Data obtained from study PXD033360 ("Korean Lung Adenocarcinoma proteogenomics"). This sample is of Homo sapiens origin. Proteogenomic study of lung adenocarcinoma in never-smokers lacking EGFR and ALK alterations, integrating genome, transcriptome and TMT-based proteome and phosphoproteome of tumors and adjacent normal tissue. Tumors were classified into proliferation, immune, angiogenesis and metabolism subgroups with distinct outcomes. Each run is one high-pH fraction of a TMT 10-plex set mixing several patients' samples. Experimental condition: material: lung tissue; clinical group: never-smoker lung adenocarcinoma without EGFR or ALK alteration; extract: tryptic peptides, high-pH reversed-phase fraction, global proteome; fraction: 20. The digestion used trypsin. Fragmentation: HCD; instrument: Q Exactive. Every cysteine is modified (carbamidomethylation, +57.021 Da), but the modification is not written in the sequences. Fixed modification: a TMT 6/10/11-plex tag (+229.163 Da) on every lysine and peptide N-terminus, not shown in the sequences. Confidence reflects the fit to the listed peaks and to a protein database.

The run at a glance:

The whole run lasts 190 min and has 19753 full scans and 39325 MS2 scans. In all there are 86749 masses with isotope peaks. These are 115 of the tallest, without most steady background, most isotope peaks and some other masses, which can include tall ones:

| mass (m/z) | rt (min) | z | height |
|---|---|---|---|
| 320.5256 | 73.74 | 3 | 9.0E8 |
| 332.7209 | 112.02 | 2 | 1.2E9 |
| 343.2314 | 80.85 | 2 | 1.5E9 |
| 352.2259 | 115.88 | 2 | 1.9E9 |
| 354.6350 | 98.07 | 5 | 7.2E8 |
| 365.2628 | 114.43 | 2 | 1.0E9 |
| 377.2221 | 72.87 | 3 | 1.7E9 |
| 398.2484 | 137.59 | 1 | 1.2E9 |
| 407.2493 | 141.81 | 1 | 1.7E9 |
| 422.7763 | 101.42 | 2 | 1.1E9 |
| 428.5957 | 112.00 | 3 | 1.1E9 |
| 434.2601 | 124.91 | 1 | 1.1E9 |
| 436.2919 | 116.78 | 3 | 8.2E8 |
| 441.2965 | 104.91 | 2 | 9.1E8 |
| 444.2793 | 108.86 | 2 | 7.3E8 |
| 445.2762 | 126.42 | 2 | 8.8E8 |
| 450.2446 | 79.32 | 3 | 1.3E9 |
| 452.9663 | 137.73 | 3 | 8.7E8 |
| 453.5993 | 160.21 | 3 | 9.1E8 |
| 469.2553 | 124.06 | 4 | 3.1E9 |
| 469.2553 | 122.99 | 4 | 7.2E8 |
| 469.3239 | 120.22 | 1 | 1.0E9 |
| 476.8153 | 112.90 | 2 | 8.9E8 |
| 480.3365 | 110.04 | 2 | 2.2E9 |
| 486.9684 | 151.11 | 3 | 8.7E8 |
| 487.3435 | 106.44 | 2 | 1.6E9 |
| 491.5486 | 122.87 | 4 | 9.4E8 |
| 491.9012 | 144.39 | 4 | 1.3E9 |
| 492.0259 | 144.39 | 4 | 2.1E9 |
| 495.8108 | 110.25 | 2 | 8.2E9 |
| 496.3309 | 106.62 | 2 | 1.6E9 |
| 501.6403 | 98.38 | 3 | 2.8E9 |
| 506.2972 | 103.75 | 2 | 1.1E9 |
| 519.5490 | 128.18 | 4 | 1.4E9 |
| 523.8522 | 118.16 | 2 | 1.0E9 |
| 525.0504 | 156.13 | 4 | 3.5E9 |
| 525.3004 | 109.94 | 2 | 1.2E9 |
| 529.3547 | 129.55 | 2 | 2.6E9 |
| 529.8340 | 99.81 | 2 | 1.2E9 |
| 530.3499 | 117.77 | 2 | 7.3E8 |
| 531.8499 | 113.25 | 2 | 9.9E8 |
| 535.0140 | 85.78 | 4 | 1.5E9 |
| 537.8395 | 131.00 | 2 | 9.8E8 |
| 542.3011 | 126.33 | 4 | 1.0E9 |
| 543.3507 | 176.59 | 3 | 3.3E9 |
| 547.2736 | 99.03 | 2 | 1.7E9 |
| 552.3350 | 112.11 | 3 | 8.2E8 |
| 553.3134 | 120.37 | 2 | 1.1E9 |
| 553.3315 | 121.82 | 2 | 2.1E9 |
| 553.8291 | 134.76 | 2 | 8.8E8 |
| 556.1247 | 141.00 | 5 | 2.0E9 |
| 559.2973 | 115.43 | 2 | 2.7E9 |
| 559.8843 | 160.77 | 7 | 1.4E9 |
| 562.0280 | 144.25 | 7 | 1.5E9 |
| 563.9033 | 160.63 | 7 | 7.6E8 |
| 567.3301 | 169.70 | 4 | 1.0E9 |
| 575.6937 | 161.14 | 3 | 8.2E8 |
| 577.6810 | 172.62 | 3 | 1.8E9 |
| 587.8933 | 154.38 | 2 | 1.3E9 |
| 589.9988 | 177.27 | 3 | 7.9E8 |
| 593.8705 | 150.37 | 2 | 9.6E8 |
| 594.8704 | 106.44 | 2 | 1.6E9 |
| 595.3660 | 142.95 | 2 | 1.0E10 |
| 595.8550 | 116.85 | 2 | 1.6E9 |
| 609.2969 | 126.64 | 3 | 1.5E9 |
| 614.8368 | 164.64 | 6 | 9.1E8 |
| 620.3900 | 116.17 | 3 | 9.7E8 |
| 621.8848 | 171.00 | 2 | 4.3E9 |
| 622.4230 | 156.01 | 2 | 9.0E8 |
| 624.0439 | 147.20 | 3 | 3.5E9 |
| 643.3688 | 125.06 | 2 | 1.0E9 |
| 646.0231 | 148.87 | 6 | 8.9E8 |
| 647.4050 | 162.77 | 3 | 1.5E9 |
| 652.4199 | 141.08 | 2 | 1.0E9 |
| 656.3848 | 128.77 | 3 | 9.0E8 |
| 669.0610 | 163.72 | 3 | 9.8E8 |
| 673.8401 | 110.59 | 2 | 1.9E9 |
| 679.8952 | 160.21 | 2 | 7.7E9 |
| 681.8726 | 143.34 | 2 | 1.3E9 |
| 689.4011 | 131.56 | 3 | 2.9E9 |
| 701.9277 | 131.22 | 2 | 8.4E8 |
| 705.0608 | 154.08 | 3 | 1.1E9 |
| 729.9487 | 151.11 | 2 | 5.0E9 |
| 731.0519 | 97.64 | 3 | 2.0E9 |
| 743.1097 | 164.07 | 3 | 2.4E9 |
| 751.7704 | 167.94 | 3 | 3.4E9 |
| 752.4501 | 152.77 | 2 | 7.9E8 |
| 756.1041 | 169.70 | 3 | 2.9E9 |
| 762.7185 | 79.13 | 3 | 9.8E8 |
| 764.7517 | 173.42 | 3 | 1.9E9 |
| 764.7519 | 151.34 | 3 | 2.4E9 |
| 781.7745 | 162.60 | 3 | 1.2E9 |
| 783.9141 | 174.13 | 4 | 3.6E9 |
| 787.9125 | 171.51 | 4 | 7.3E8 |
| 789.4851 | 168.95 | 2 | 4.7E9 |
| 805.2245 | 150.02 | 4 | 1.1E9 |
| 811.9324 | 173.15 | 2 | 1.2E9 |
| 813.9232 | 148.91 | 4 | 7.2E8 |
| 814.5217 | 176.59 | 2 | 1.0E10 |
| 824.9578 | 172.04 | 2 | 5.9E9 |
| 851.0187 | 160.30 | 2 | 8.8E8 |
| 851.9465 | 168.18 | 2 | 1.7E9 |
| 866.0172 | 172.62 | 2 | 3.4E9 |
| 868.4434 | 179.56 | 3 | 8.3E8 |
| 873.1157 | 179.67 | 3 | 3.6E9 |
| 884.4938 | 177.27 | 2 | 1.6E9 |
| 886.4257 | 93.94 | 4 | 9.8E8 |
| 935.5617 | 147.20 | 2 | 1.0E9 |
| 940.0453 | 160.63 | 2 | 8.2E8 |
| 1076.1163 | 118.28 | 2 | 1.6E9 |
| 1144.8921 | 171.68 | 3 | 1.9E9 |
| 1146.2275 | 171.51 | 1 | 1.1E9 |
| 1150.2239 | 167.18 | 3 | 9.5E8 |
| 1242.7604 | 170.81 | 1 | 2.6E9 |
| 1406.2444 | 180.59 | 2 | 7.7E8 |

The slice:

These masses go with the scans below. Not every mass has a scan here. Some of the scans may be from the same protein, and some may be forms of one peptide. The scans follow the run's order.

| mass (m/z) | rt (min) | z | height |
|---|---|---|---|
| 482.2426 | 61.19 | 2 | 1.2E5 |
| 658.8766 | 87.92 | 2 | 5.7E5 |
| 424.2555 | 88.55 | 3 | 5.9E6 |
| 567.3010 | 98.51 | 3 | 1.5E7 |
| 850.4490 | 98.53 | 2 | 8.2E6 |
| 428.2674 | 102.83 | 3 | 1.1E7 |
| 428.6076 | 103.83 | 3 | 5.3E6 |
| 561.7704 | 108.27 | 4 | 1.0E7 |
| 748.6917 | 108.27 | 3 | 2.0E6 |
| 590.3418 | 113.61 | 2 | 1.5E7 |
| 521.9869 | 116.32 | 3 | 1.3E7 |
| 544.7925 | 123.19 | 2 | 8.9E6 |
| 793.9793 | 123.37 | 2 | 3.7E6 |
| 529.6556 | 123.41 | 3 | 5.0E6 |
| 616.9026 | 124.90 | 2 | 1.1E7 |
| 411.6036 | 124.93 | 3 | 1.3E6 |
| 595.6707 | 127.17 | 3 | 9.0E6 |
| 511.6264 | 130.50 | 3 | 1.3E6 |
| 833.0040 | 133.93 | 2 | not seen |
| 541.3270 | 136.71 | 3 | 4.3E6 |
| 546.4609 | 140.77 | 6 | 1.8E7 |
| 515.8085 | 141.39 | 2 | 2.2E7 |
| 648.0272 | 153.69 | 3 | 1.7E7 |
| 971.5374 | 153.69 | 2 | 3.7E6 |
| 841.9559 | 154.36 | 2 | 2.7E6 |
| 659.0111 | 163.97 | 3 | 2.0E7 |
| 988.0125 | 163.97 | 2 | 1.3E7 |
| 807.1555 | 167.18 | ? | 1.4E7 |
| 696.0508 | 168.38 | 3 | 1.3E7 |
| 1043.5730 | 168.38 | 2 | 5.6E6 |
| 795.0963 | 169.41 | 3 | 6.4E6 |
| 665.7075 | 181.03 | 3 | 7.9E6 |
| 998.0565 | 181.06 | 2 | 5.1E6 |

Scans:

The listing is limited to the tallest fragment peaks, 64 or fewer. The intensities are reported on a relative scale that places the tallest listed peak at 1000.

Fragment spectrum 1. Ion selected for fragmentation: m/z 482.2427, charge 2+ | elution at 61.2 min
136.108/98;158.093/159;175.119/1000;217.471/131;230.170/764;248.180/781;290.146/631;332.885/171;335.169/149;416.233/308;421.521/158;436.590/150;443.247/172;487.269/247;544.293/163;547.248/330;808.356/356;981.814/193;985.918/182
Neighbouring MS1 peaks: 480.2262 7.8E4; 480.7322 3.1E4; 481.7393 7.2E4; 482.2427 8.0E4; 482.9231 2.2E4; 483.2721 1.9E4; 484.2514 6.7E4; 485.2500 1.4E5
Peptide: ADAGEDR isolated at M+1
How sure: near certain, 99%
Peak labels:
y1: 175.119
y2: 290.146
y5: 547.248
b2: 416.233
b3: 487.269
b4: 544.293
y1-NH3: 158.093
cleaved tag: 230.170

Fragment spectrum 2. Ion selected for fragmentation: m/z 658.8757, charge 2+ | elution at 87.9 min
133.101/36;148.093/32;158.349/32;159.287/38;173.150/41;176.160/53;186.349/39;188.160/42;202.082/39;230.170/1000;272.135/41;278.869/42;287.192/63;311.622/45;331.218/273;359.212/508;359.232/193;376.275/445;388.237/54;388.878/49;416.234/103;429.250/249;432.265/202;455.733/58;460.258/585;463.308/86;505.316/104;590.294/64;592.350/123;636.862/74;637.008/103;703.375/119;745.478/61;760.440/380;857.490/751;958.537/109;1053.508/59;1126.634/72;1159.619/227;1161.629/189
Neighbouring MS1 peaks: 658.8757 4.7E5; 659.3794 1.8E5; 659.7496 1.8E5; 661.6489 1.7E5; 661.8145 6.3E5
Peptide: ETPPASEK
How sure: near certain, 99%
Peak labels:
y1: 376.275
y2: 505.316
y3: 592.350
y5: 760.440
y6: 857.490
y6 2+: 429.250
y7: 958.537
b1: 359.212
b2: 460.258
a1: 331.218
a2: 432.265
cleaved tag: 230.170

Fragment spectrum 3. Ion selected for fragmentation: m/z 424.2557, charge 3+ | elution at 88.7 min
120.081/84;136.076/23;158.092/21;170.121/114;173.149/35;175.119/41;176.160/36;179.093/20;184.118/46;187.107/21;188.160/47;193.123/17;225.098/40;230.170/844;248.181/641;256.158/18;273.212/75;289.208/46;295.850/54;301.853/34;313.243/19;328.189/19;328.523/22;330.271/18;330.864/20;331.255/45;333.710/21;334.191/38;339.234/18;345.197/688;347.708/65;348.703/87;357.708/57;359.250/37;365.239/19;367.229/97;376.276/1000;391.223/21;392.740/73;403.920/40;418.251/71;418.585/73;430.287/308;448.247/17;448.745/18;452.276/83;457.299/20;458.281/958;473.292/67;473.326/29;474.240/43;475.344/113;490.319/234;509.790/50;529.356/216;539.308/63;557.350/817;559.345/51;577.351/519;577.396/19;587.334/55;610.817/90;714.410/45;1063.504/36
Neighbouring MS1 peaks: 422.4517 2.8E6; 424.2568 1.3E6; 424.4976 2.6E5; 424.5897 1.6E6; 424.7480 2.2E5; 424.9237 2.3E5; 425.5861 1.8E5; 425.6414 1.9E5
Peptide: DLVHSNK
How sure: near certain, 99%
Peak labels:
y1: 376.276
y2: 490.319
y3: 577.351
y4: 714.410
y4 2+: 357.708
b1: 345.197
b2: 458.281
b3: 557.350
b4 2+: 347.708
b5 2+: 391.223
b6 2+: 448.247
y1-NH3: 359.250
y2-NH3: 473.292
y3-H2O: 559.345
y4-H2O 2+: 348.703
a2: 430.287
a3: 529.356
precursor-H2O 3+: 418.251
int HS: 225.098
cleaved tag: 230.170
precursor-H2O 3+ isotope: 418.585
b6 2+ isotope: 448.745

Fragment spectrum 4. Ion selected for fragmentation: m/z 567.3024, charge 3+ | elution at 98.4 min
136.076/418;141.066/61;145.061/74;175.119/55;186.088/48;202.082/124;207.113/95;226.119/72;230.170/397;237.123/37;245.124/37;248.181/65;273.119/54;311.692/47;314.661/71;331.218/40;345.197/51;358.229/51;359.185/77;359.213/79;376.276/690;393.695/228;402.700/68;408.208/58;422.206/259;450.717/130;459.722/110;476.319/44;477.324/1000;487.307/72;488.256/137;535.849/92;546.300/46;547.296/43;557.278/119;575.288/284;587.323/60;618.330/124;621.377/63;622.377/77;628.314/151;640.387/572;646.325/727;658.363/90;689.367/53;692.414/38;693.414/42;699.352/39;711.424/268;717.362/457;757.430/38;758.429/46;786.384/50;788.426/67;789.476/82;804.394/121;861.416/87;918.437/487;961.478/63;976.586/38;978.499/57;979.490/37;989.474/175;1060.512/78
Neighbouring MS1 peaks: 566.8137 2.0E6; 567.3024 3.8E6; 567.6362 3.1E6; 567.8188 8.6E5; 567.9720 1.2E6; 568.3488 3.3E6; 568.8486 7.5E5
Peptide: EESAASGGAAYTK
How sure: near certain, 99%
Peak labels:
y1: 376.276
y2: 477.324
y3: 640.387
y4: 711.424
b1: 359.213
b2: 488.256
b3: 575.288
b4: 646.325
b5: 717.362
b6: 804.394
b7: 861.416
b8: 918.437
b9: 989.474
b10: 1060.512
y3-H2O: 622.377
y3-H2O 2+: 311.692
y4-H2O: 693.414
b3-H2O: 557.278
b4-H2O: 628.314
b5-H2O: 699.352
b6-H2O: 786.384
a1: 331.218
a3: 547.296
a4: 618.330
a5: 689.367
a9: 961.478
int SG: 145.061
int GGA: 186.088
int SGG: 202.082
int ASGG: 273.119
Imm-Y: 136.076
cleaved tag: 230.170

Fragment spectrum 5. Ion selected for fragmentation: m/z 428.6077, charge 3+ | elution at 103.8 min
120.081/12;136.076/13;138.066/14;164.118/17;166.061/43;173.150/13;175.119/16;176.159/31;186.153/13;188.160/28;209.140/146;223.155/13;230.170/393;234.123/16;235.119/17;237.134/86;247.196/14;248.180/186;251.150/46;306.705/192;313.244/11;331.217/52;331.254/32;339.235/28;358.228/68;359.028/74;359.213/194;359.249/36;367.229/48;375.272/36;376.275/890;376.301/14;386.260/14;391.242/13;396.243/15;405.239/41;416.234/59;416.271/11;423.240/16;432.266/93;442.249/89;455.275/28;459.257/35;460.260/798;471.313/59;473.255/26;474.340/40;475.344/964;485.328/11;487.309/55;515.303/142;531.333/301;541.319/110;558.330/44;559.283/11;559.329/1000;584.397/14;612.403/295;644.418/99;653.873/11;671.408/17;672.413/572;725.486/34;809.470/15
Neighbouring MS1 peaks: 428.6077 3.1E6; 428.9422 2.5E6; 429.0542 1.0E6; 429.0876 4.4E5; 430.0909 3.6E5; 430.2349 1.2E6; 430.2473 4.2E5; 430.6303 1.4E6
Peptide: ETVIHVK
How sure: near certain, 99%
Peak labels:
y1: 376.275
y2: 475.344
y3: 612.403
y3 2+: 306.705
y4: 725.486
b1: 359.213
b2: 460.260
b3: 559.329
b4: 672.413
b5: 809.470
b5 2+: 405.239
y1-NH3: 359.249
b2-H2O: 442.249
b3-H2O: 541.319
a1: 331.217
a2: 432.266
a3: 531.333
a4: 644.418
int HV-CO: 209.140
int IH-CO: 223.155
int HV: 237.134
int IH: 251.150
cleaved tag: 230.170

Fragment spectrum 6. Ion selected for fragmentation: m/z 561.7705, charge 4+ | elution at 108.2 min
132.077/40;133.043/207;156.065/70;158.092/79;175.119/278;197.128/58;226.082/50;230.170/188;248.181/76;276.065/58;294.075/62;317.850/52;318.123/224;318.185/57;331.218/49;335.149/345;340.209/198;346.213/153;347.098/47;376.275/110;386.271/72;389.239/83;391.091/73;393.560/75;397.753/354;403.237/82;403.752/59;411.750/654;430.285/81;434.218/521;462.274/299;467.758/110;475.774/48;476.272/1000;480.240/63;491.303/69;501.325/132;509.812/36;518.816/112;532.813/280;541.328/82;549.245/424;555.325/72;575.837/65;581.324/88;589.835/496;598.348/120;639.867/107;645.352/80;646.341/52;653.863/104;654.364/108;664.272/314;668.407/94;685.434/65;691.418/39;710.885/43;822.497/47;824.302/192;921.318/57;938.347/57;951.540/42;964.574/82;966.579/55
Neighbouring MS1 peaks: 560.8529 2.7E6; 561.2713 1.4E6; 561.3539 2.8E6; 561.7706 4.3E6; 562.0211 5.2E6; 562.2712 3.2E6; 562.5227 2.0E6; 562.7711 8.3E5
Peptide: RWLHEINQNCDDVCR
How sure: near certain, 99%
Peak labels:
y1: 175.119
y2: 335.149
y3: 434.218
y4: 549.245
y5: 664.272
y6: 824.302
y7: 938.347
b1: 386.271
b3: 685.434
b4: 822.497
b4 2+: 411.750
b5: 951.540
b5 2+: 476.272
b5 3+: 317.850
b6 2+: 532.813
b7 2+: 589.835
b7 3+: 393.560
b8 2+: 653.863
b9 2+: 710.885
y1-NH3: 158.092
y2-NH3: 318.123
y7-NH3: 921.318
b2-NH3: 555.325
b3-NH3: 668.407
b4-NH3 2+: 403.237
b5-NH3 2+: 467.758
b7-NH3 2+: 581.324
b8-NH3 2+: 645.352
int CD: 276.065
int CDD: 391.091
Imm-C(cam): 133.043
cleaved tag: 230.170
b5 3+ isotope: 318.185
b8 2+ isotope: 654.364

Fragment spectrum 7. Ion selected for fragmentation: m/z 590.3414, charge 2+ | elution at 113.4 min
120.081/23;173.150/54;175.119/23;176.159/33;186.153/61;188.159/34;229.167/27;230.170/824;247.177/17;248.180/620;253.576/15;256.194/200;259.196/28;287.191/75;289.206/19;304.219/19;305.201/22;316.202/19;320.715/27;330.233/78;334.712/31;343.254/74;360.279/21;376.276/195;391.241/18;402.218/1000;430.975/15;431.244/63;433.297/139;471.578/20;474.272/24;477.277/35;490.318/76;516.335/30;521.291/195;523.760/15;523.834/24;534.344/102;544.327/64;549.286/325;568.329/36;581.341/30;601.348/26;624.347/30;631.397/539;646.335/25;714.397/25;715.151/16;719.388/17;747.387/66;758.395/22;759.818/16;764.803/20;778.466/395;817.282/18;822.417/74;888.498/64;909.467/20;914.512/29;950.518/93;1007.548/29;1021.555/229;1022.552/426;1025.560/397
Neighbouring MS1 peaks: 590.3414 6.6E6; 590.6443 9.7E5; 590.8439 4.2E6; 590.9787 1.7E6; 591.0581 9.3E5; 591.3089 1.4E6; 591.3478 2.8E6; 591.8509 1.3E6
Peptide: GDFPTGK
How sure: near certain, 99%
Peak labels:
y1: 376.276
y2: 433.297
y3: 534.344
y4: 631.397
y4 2+: 316.202
y5: 778.466
b1: 287.191
b2: 402.218
b3: 549.286
b4: 646.335
b5: 747.387
y3-H2O: 516.335
a1: 259.196
a3: 521.291
a5: 719.388
precursor-H2O 2+: 581.341
Imm-F: 120.081
cleaved tag: 230.170

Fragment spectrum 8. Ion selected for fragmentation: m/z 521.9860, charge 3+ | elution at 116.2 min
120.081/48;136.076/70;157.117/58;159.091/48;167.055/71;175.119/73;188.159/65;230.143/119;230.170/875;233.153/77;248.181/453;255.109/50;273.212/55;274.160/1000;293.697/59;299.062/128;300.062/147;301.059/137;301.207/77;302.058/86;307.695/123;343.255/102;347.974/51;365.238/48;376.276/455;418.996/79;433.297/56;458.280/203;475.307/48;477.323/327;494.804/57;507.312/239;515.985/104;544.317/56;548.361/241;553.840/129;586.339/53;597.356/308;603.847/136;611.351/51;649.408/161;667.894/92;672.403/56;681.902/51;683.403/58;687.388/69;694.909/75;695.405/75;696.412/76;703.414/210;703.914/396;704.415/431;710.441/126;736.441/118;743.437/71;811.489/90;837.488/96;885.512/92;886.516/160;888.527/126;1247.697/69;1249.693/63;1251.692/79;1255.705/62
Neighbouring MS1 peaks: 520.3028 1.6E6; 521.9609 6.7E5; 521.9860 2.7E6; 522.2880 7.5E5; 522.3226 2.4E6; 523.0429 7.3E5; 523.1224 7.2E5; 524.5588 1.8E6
Peptide: LDRLTSTATK
How sure: near certain, 99%
Peak labels:
y1: 376.276
y2: 477.323
y3: 548.361
y4: 649.408
y5: 736.441
y6: 837.488
y8 2+: 553.840
y9 2+: 611.351
b1: 343.255
b2: 458.280
b3 2+: 307.695
b8 2+: 544.317
b3-NH3: 597.356
b4-NH3: 710.441
b5-NH3: 811.489
precursor-H2O 3+: 515.985
cleaved tag: 230.170

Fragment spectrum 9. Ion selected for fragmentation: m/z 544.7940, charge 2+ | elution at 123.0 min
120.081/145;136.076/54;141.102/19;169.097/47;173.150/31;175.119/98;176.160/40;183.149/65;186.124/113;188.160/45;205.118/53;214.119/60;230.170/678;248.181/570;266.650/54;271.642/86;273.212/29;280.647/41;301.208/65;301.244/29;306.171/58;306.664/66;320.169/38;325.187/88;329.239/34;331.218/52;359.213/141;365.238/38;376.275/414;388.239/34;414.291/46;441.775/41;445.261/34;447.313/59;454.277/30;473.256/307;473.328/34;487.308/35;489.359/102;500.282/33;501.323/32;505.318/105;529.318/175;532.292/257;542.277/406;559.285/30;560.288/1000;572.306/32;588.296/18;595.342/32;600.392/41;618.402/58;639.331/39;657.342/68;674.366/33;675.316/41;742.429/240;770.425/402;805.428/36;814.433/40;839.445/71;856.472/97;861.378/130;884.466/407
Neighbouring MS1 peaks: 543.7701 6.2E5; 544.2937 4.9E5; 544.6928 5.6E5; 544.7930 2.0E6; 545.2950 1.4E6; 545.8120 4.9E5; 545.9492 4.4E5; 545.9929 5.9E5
Peptide: no peptide assigned

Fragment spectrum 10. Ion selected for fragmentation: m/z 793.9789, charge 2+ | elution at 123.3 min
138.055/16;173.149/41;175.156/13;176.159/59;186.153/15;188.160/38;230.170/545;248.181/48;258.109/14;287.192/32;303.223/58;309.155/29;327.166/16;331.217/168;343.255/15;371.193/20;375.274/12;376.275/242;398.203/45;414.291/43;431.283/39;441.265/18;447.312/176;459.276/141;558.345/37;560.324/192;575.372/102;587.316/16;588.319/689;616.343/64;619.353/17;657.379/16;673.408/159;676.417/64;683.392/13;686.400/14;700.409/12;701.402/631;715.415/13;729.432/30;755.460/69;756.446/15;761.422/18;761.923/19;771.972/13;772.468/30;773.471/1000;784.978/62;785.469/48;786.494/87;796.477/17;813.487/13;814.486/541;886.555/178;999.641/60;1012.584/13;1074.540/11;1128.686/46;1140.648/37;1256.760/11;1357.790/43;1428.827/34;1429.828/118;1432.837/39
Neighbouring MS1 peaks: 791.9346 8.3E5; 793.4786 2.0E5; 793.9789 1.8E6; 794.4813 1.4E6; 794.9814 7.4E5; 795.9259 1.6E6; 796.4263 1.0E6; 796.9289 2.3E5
Peptide: TQEIIPTQAK
How sure: near certain, 99%
Peak labels:
y1: 376.275
y2: 447.312
y3: 575.372
y4: 676.417
y5: 773.471
y6: 886.555
y7: 999.641
y8: 1128.686
b1: 331.217
b2: 459.276
b3: 588.319
b4: 701.402
b5: 814.486
b7: 1012.584
b8: 1140.648
y3-NH3: 558.345
y5-H2O: 755.460
y5-NH3: 756.446
b2-H2O: 441.265
b4-H2O: 683.392
b5-H2O: 796.477
a1: 303.223
a2: 431.283
a3: 560.324
a4: 673.408
a5: 786.494
precursor-H2O 2+: 784.978
precursor-NH3 2+: 785.469
int QE: 258.109
int PTQ-H2O: 309.155
int PTQ: 327.166
int QEI: 371.193
int PTQA: 398.203
cleaved tag: 230.170

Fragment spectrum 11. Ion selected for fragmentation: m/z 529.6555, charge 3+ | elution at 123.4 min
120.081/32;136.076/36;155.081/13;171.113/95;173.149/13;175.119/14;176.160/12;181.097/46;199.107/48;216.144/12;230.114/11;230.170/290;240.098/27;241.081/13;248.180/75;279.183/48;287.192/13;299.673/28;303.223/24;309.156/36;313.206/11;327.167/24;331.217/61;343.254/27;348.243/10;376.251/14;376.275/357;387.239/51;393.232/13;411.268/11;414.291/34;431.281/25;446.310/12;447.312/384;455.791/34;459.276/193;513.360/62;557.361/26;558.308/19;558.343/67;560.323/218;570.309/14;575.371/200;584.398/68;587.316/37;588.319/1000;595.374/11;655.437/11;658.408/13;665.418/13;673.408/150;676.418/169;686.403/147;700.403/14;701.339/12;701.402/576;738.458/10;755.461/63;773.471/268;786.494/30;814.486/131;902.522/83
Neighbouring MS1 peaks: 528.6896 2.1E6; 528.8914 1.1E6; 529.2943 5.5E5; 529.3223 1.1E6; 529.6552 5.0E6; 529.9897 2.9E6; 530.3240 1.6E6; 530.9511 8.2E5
Same neutral mass as scan 10, at another charge and at about the same time. Shared peaks include that scan's b3, b4, b5, y1, y2, y3, y4 and y5.
Peptide: TQEIIPTQAK
How sure: near certain, 99%
Peak labels:
y1: 376.275
y2: 447.312
y3: 575.371
y4: 676.418
y5: 773.471
y5 2+: 387.239
b1: 331.217
b2: 459.276
b3: 588.319
b4: 701.402
b5: 814.486
y3-H2O: 557.361
y3-NH3: 558.343
y4-H2O: 658.408
y5-H2O: 755.461
b3-H2O: 570.309
a1: 303.223
a2: 431.281
a3: 560.323
a4: 673.408
a5: 786.494
int PT-CO: 171.113
int PT-H2O: 181.097
int PT: 199.107
int TQ: 230.114
int PTQ-H2O: 309.156
int PTQ: 327.167
cleaved tag: 230.170

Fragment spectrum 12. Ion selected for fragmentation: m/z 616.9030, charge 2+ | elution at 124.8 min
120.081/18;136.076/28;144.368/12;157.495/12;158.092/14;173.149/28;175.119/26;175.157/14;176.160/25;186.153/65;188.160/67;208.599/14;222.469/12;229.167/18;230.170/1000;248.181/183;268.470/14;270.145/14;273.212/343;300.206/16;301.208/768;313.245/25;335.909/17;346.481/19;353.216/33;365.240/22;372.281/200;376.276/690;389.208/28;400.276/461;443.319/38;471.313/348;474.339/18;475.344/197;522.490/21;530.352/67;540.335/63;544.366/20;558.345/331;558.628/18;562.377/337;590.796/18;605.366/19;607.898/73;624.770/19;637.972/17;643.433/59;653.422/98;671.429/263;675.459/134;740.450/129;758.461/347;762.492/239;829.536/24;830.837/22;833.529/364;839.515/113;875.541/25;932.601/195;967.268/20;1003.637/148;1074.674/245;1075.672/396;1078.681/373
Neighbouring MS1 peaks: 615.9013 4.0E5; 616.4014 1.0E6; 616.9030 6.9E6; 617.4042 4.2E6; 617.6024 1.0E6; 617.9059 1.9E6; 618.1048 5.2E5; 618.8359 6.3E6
Peptide: AVASLSVK
How sure: near certain, 99%
Peak labels:
y1: 376.276
y2: 475.344
y3: 562.377
y4: 675.459
y5: 762.492
y6: 833.529
y7: 932.601
b1: 301.208
b2: 400.276
b3: 471.313
b4: 558.345
b5: 671.429
b6: 758.461
y3-H2O: 544.366
b4-H2O: 540.335
b5-H2O: 653.422
b6-H2O: 740.450
b7-H2O: 839.515
a1: 273.212
a2: 372.281
a3: 443.319
a4: 530.352
a5: 643.433
precursor-H2O 2+: 607.898
cleaved tag: 230.170

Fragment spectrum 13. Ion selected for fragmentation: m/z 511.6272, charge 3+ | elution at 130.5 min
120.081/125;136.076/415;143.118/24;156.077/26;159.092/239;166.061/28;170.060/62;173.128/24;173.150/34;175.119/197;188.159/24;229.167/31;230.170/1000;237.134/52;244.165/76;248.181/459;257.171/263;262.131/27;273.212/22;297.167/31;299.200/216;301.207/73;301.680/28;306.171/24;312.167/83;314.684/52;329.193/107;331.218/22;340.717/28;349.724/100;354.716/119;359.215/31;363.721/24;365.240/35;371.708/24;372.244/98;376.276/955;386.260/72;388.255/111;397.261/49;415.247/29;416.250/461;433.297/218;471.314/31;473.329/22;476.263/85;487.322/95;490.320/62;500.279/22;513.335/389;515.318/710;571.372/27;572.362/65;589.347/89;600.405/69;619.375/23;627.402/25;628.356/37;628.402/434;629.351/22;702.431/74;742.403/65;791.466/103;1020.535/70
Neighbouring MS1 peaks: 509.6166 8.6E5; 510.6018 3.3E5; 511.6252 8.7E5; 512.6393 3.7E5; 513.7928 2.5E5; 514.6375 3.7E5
Peptide: WVIYNDHK
How sure: near certain, 99%
Peak labels:
y1: 376.276
y2: 513.335
y2 2+: 257.171
y3: 628.356
y3 2+: 314.684
y4: 742.403
y4 2+: 371.708
b1: 416.250
b2: 515.318
b3: 628.402
b4: 791.466
b6: 1020.535
y3-NH3 2+: 306.171
a1: 388.255
a2: 487.322
a3: 600.405
Imm-Y: 136.076
Imm-W: 159.092
cleaved tag: 230.170

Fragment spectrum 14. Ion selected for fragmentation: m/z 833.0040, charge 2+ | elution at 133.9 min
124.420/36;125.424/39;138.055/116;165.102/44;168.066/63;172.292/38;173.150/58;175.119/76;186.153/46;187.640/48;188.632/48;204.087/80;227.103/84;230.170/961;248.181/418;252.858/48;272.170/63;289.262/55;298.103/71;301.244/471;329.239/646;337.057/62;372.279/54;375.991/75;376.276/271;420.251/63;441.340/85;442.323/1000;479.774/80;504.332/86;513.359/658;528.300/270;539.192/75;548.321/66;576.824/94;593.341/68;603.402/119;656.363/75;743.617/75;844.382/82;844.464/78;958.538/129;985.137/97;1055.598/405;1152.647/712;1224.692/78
Peptide: VLAPPPEEVQK
How sure: near certain, 99%
Peak labels:
y1: 376.276
y2: 504.332
y3: 603.402
y6: 958.538
y6 2+: 479.774
y7: 1055.598
y7 2+: 528.300
y8: 1152.647
y8 2+: 576.824
b1: 329.239
b2: 442.323
b3: 513.359
y5-NH3: 844.464
a1: 301.244
int PE: 227.103
cleaved tag: 230.170

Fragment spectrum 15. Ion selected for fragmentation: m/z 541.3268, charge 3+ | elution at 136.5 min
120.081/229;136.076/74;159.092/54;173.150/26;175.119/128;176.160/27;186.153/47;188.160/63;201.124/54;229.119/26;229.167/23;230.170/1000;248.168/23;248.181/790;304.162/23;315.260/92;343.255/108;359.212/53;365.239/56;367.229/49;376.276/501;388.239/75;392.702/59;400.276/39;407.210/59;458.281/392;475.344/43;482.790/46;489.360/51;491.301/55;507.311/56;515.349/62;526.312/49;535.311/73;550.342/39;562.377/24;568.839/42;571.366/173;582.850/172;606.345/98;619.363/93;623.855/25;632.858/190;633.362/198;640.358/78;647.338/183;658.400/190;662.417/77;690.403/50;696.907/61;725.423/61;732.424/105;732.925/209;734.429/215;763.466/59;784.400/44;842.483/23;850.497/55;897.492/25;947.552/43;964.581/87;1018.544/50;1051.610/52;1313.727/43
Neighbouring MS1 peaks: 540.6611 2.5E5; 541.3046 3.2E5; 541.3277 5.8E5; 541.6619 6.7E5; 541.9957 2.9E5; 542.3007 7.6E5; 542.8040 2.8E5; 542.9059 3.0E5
Peptide: IDISPSTFRK
How sure: near certain, 99%
Peak labels:
y1: 376.276
y6: 964.581
y6 2+: 482.790
y7: 1051.610
y7 2+: 526.312
y8 2+: 582.850
b1: 343.255
b2: 458.281
b3: 571.366
b4: 658.400
b6: 842.483
b9 2+: 623.855
y2-NH3: 515.349
y3-NH3: 662.417
y4-NH3: 763.466
y5-NH3: 850.497
y6-NH3: 947.552
a1: 315.260
Imm-F: 120.081
cleaved tag: 230.170

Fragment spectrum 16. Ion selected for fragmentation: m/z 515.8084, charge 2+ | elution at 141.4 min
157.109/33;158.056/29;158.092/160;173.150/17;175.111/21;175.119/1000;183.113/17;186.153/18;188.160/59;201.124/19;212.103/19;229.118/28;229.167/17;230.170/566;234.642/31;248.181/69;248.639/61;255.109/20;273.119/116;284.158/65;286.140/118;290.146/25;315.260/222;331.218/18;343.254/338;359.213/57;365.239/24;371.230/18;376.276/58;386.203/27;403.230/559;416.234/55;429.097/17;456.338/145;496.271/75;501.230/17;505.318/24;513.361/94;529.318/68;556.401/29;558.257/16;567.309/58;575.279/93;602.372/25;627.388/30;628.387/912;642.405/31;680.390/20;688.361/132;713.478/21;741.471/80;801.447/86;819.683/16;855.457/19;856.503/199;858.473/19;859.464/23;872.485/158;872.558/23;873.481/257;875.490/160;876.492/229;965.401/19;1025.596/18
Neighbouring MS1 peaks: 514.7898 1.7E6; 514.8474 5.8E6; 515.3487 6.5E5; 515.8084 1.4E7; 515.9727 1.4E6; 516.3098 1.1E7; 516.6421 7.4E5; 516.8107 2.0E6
Peptide: LLGDLDR
How sure: toss-up, 50%
Other candidates: ILGDIDR [toss-up, 50%]
Peak labels under the best match:
y1: 175.119
y2: 290.146
y3: 403.230
y5: 575.279
y6: 688.361
b1: 343.254
b2: 456.338
b3: 513.361
b4: 628.387
b5: 741.471
b6: 856.503
y1-H2O: 157.109
y1-NH3: 158.092
y2-NH3: 273.119
y3-NH3: 386.203
y4-NH3: 501.230
y5-NH3: 558.257
a1: 315.260
a5: 713.478
int DL-CO: 201.124
int DL: 229.118
int LGD: 286.140
cleaved tag: 230.170

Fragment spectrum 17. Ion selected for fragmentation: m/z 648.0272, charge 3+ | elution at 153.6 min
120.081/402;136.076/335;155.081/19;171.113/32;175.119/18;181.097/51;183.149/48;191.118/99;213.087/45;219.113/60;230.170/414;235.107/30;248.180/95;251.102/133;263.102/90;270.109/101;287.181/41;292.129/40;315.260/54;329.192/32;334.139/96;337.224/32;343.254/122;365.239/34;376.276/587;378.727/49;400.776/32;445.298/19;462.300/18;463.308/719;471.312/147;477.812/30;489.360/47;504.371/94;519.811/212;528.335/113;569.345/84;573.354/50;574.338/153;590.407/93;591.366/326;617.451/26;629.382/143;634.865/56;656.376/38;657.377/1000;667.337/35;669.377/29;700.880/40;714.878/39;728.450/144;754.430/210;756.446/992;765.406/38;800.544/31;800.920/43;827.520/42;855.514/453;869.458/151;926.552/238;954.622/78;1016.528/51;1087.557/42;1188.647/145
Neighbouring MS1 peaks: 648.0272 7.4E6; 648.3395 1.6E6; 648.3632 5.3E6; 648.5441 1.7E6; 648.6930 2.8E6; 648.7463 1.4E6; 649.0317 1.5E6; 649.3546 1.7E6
Peptide: LQGEVVAFDYQSK
How sure: near certain, 99%
Peak labels:
y1: 376.276
y2: 463.308
y3: 591.366
y4: 754.430
y5: 869.458
y6: 1016.528
y7: 1087.557
b1: 343.254
b2: 471.312
b3: 528.335
b4: 657.377
b5: 756.446
b6: 855.514
b7: 926.552
b9: 1188.647
y2-H2O: 445.298
y3-H2O: 573.354
y3-NH3: 574.338
y3-H2O 2+: 287.181
a1: 315.260
a4: 629.382
a5: 728.450
a6: 827.520
int VA: 171.113
int AF-CO: 191.118
int AF: 219.113
int FD-CO: 235.107
int FD: 263.102
int YQ: 292.129
int AFD: 334.139
Imm-F: 120.081
Imm-Y: 136.076
cleaved tag: 230.170

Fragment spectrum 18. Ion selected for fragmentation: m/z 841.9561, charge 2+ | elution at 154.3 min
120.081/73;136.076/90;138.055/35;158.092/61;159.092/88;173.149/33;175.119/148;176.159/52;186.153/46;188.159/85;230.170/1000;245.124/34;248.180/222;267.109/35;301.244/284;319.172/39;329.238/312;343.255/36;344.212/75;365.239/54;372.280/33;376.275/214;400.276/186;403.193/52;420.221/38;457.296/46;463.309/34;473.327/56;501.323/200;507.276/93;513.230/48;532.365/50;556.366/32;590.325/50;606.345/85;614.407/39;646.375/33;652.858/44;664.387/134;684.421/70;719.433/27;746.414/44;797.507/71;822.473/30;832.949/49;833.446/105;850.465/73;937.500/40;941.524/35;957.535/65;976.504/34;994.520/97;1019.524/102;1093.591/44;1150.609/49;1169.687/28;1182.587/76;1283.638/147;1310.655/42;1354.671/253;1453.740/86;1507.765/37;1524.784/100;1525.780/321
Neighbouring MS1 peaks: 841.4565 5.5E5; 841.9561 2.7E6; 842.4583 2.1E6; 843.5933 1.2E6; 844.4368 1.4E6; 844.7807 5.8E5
Peptide: VATYWSGVGLTGSR
How sure: near certain, 99%
Peak labels:
y1: 175.119
y3: 319.172
y4: 420.221
y6: 590.325
y8: 746.414
y9: 833.446
y10: 1019.524
y11: 1182.587
y12: 1283.638
y13: 1354.671
b1: 329.238
b2: 400.276
b3: 501.323
b4: 664.387
b5: 850.465
b6: 937.500
b7: 994.520
b8: 1093.591
b9: 1150.609
y1-NH3: 158.092
y2-NH3: 245.124
y4-NH3: 403.193
b4-H2O: 646.375
b7-H2O: 976.504
a1: 301.244
a2: 372.280
a3: 473.327
a5: 822.473
precursor-H2O 2+: 832.949
Imm-Y: 136.076
Imm-W: 159.092
cleaved tag: 230.170

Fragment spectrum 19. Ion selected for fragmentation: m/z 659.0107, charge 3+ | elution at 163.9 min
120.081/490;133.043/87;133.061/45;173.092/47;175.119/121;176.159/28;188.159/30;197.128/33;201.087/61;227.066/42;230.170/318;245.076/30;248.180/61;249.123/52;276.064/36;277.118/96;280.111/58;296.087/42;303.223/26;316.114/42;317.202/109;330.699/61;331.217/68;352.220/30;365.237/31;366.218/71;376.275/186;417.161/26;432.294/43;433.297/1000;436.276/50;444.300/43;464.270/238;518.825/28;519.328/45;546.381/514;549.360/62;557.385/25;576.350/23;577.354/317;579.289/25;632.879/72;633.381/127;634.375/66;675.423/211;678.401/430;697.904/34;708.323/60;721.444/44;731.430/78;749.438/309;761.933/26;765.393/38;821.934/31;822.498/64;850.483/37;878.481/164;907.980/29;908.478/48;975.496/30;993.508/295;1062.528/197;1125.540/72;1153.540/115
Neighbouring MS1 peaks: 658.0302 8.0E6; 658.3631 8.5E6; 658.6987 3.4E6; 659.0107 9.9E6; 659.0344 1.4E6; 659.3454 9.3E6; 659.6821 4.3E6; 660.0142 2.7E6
Peptide: SFLTAEDCFELGK
How sure: near certain, 99%
Peak labels:
y1: 376.275
y2: 433.297
y3: 546.381
y4: 675.423
y5: 822.498
b1: 317.202
b2: 464.270
b3: 577.354
b4: 678.401
b5: 749.438
b6: 878.481
b7: 993.508
b8: 1153.540
b5-H2O: 731.430
b7-H2O: 975.496
a2: 436.276
a3: 549.360
a5: 721.444
a6: 850.483
a8: 1125.540
int TA: 173.092
int AE: 201.087
int ED-H2O: 227.066
int ED: 245.076
int FE-CO: 249.123
int DC: 276.064
int FE: 277.118
int AED: 316.114
int TAED: 417.161
Imm-F: 120.081
Imm-C(cam): 133.043
cleaved tag: 230.170

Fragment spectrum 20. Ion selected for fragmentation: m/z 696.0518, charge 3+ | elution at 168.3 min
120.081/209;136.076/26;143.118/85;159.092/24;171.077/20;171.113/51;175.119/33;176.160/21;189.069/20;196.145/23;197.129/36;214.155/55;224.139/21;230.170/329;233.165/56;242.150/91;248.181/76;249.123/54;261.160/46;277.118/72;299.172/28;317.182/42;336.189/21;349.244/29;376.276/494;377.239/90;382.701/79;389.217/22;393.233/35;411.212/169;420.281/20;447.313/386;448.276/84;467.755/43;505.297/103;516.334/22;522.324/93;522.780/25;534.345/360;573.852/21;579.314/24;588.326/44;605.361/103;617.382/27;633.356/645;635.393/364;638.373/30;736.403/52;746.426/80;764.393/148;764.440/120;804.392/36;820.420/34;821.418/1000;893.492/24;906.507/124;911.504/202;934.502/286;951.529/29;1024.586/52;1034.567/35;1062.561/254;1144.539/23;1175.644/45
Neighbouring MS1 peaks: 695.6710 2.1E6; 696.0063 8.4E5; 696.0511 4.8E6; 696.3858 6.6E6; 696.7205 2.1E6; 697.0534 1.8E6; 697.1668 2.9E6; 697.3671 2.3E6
Peptide: FAGQMGIQLFETSAK
How sure: near certain, 99%
Peak labels:
y1: 376.276
y2: 447.313
y3: 534.345
y4: 635.393
y5: 764.440
y6: 911.504
y7: 1024.586
b1: 377.239
b2: 448.276
b3: 505.297
b4: 633.356
b5: 764.393
b6: 821.418
b7: 934.502
b8: 1062.561
b9: 1175.644
y3-H2O: 516.334
y4-H2O: 617.382
y5-H2O: 746.426
y6-H2O: 893.492
b6-NH3: 804.392
a1: 349.244
a2: 420.281
a4: 605.361
a5: 736.403
a7: 906.507
a8: 1034.567
int GI-CO: 143.118
int GI: 171.113
int MG: 189.069
int IQ-CO: 214.155
int LF-CO: 233.165
int IQ: 242.150
int FE-CO: 249.123
int LF: 261.160
int FE: 277.118
int GIQ: 299.172
int QLF: 389.217
Imm-F: 120.081
cleaved tag: 230.170

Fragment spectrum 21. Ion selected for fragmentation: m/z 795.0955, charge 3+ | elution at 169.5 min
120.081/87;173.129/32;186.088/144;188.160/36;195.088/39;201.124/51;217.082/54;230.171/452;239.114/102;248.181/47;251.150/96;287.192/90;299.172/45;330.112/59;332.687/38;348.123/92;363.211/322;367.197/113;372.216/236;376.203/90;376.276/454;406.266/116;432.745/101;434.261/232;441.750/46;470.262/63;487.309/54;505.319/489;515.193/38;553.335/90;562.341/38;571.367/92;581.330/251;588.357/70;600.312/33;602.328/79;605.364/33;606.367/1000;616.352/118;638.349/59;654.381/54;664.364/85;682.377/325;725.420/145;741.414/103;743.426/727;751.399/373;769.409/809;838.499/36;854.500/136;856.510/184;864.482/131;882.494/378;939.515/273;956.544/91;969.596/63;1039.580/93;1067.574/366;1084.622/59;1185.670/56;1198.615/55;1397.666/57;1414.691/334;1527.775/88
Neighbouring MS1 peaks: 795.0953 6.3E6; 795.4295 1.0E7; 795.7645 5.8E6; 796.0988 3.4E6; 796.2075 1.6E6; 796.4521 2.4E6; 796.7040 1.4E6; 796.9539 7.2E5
Peptide: GFFTSIGQMTDLIHTEK
How sure: near certain, 99%
Peak labels:
y1: 376.276
y2: 505.319
y3: 606.367
y4: 743.426
y4 2+: 372.216
y5: 856.510
y6: 969.596
y7: 1084.622
y8: 1185.670
y11 2+: 751.399
b1: 287.192
b2: 434.261
b3: 581.330
b4: 682.377
b5: 769.409
b6: 882.494
b7: 939.515
b8: 1067.574
b9: 1198.615
b11: 1414.691
b12: 1527.775
y2-H2O: 487.309
y3-H2O: 588.357
y4-H2O: 725.420
y4-H2O 2+: 363.211
y5-H2O: 838.499
b4-H2O: 664.364
b6-H2O: 864.482
b11-NH3: 1397.666
a2: 406.266
a3: 553.335
a4: 654.381
a5: 741.414
a6: 854.500
a8: 1039.580
int SI-CO: 173.129
int GQ: 186.088
int SI: 201.124
int TD: 217.082
int HT: 239.114
int IH: 251.150
int IGQ: 299.172
int MTD-H2O: 330.112
int MTD: 348.123
Imm-F: 120.081
cleaved tag: 230.171

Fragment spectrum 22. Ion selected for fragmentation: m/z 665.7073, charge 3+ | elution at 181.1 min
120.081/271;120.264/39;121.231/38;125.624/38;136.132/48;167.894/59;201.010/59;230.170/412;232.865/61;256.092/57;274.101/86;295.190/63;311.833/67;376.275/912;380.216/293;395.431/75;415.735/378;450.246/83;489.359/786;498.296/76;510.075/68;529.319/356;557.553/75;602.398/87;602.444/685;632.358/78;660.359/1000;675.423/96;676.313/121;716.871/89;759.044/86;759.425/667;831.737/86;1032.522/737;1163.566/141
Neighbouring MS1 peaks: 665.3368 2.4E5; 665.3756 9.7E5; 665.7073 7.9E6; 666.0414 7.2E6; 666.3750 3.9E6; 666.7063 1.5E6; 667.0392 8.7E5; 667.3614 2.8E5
Peptide: DLAMVASDMMVLLK
How sure: near certain, 99%
Peak labels:
y1: 376.275
y2: 489.359
y3: 602.444
b3: 529.319
b4: 660.359
b5: 759.425
b8: 1032.522
b9: 1163.566
int ASD-H2O: 256.092
int ASD: 274.101
cleaved tag: 230.170

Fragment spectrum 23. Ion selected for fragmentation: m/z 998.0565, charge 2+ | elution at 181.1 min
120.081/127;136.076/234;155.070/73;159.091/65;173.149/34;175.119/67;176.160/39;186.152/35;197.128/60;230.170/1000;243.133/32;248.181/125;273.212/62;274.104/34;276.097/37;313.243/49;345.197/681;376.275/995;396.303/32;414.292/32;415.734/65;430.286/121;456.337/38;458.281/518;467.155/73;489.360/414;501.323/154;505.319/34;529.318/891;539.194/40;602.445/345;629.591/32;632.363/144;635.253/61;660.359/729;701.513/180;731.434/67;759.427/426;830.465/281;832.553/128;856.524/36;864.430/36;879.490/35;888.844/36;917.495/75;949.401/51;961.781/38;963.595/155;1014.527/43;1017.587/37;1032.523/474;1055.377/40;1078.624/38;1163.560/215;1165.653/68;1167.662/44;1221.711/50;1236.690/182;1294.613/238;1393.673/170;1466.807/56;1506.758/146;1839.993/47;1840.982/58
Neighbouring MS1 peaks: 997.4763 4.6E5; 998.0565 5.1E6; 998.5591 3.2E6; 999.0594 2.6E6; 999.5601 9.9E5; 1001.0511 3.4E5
Same neutral mass as scan 22, in a different charge state and at about the same time. The peaks in common include scan 22's b3, b4, b5, b8, b9, y1, y2 and y3.
Peptide: DLAMVASDMMVLLK
How sure: near certain, 99%
Peak labels:
y1: 376.275
y2: 489.360
y3: 602.445
y4: 701.513
y5: 832.553
y6: 963.595
y7: 1078.624
y8: 1165.653
y9: 1236.690
y11: 1466.807
b1: 345.197
b2: 458.281
b3: 529.318
b4: 660.359
b5: 759.427
b6: 830.465
b7: 917.495
b8: 1032.523
b9: 1163.560
b10: 1294.613
b11: 1393.673
b12: 1506.758
a2: 430.286
a3: 501.323
a4: 632.363
a5: 731.434
int ASD: 274.104
cleaved tag: 230.170

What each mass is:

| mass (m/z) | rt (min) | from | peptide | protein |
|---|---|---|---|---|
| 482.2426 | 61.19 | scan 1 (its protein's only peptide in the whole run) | ADAGEDR isolated at M+1 | CLIC6 (rests on one peptide) |
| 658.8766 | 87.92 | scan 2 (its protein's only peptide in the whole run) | ETPPASEK | ALAS1 (rests on one peptide) |
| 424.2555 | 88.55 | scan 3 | DLVHSNK | THRAP3 |
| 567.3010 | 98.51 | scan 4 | EESAASGGAAYTK | THRAP3 |
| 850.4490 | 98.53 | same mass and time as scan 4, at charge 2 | EESAASGGAAYTK | THRAP3 |
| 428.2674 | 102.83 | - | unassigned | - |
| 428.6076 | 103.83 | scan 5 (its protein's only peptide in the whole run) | ETVIHVK | PALS1 (rests on one peptide) |
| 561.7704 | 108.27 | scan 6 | RWLHEINQNCDDVCR | RAB35 |
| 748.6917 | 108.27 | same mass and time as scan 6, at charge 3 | RWLHEINQNCDDVCR | RAB35 |
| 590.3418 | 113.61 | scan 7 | GDFPTGK | THRAP3 |
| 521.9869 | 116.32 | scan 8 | LDRLTSTATK | P4HA1 |
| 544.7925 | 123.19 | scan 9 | unassigned | - |
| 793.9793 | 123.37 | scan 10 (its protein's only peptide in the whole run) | TQEIIPTQAK | COG1 (rests on one peptide) |
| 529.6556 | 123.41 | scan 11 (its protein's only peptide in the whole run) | TQEIIPTQAK | COG1 (rests on one peptide) |
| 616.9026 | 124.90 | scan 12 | AVASLSVK | TPR |
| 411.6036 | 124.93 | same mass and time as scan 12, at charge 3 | AVASLSVK | TPR |
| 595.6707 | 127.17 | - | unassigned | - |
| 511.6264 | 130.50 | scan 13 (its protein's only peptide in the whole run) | WVIYNDHK | USP13 (rests on one peptide) |
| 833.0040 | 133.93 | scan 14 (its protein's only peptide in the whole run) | VLAPPPEEVQK | NRBP2 (rests on one peptide) |
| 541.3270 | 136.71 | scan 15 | IDISPSTFRK | THRAP3 |
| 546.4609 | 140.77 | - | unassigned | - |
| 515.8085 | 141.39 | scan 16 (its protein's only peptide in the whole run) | LLGDLDR (I or L uncertain) | CRNKL1 (or a close relative) (rests on one peptide) |
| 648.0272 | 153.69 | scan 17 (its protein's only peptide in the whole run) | LQGEVVAFDYQSK | LSM12 (rests on one peptide) |
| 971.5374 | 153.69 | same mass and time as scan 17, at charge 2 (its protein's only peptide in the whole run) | LQGEVVAFDYQSK | LSM12 (rests on one peptide) |
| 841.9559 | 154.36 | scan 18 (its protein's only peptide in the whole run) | VATYWSGVGLTGSR | NUDT14 (rests on one peptide) |
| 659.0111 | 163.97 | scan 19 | SFLTAEDCFELGK | P4HA1 |
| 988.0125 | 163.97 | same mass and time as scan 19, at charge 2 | SFLTAEDCFELGK | P4HA1 |
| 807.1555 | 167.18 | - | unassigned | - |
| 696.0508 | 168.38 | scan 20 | FAGQMGIQLFETSAK | RAB35 |
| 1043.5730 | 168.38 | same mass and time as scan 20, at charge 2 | FAGQMGIQLFETSAK | RAB35 |
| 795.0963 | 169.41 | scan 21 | GFFTSIGQMTDLIHTEK | P4HA1 |
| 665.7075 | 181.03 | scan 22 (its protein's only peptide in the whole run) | DLAMVASDMMVLLK | SCPEP1 (rests on one peptide) |
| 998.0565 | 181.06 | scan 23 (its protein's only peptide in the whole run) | DLAMVASDMMVLLK | SCPEP1 (rests on one peptide) |

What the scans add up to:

- Scans 3, 4, 7 and 15: 4 peptides of Thyroid hormone receptor-associated protein 3 (THRAP3, Q9Y2W1). These scans cover residues 334-346, 552-558, 596-602 and 679-688 of its 955 residues.
- Scans 6 and 20: 2 peptides of Ras-related protein Rab-35 (RAB35, Q15286). These scans cover residues 101-115 and 138-152 of its 201 residues.
- Scans 8, 19 and 21: 3 peptides of Prolyl 4-hydroxylase subunit alpha-1 (P4HA1, P13674). These scans cover residues 20-36, 63-72 and 160-172 of its 534 residues.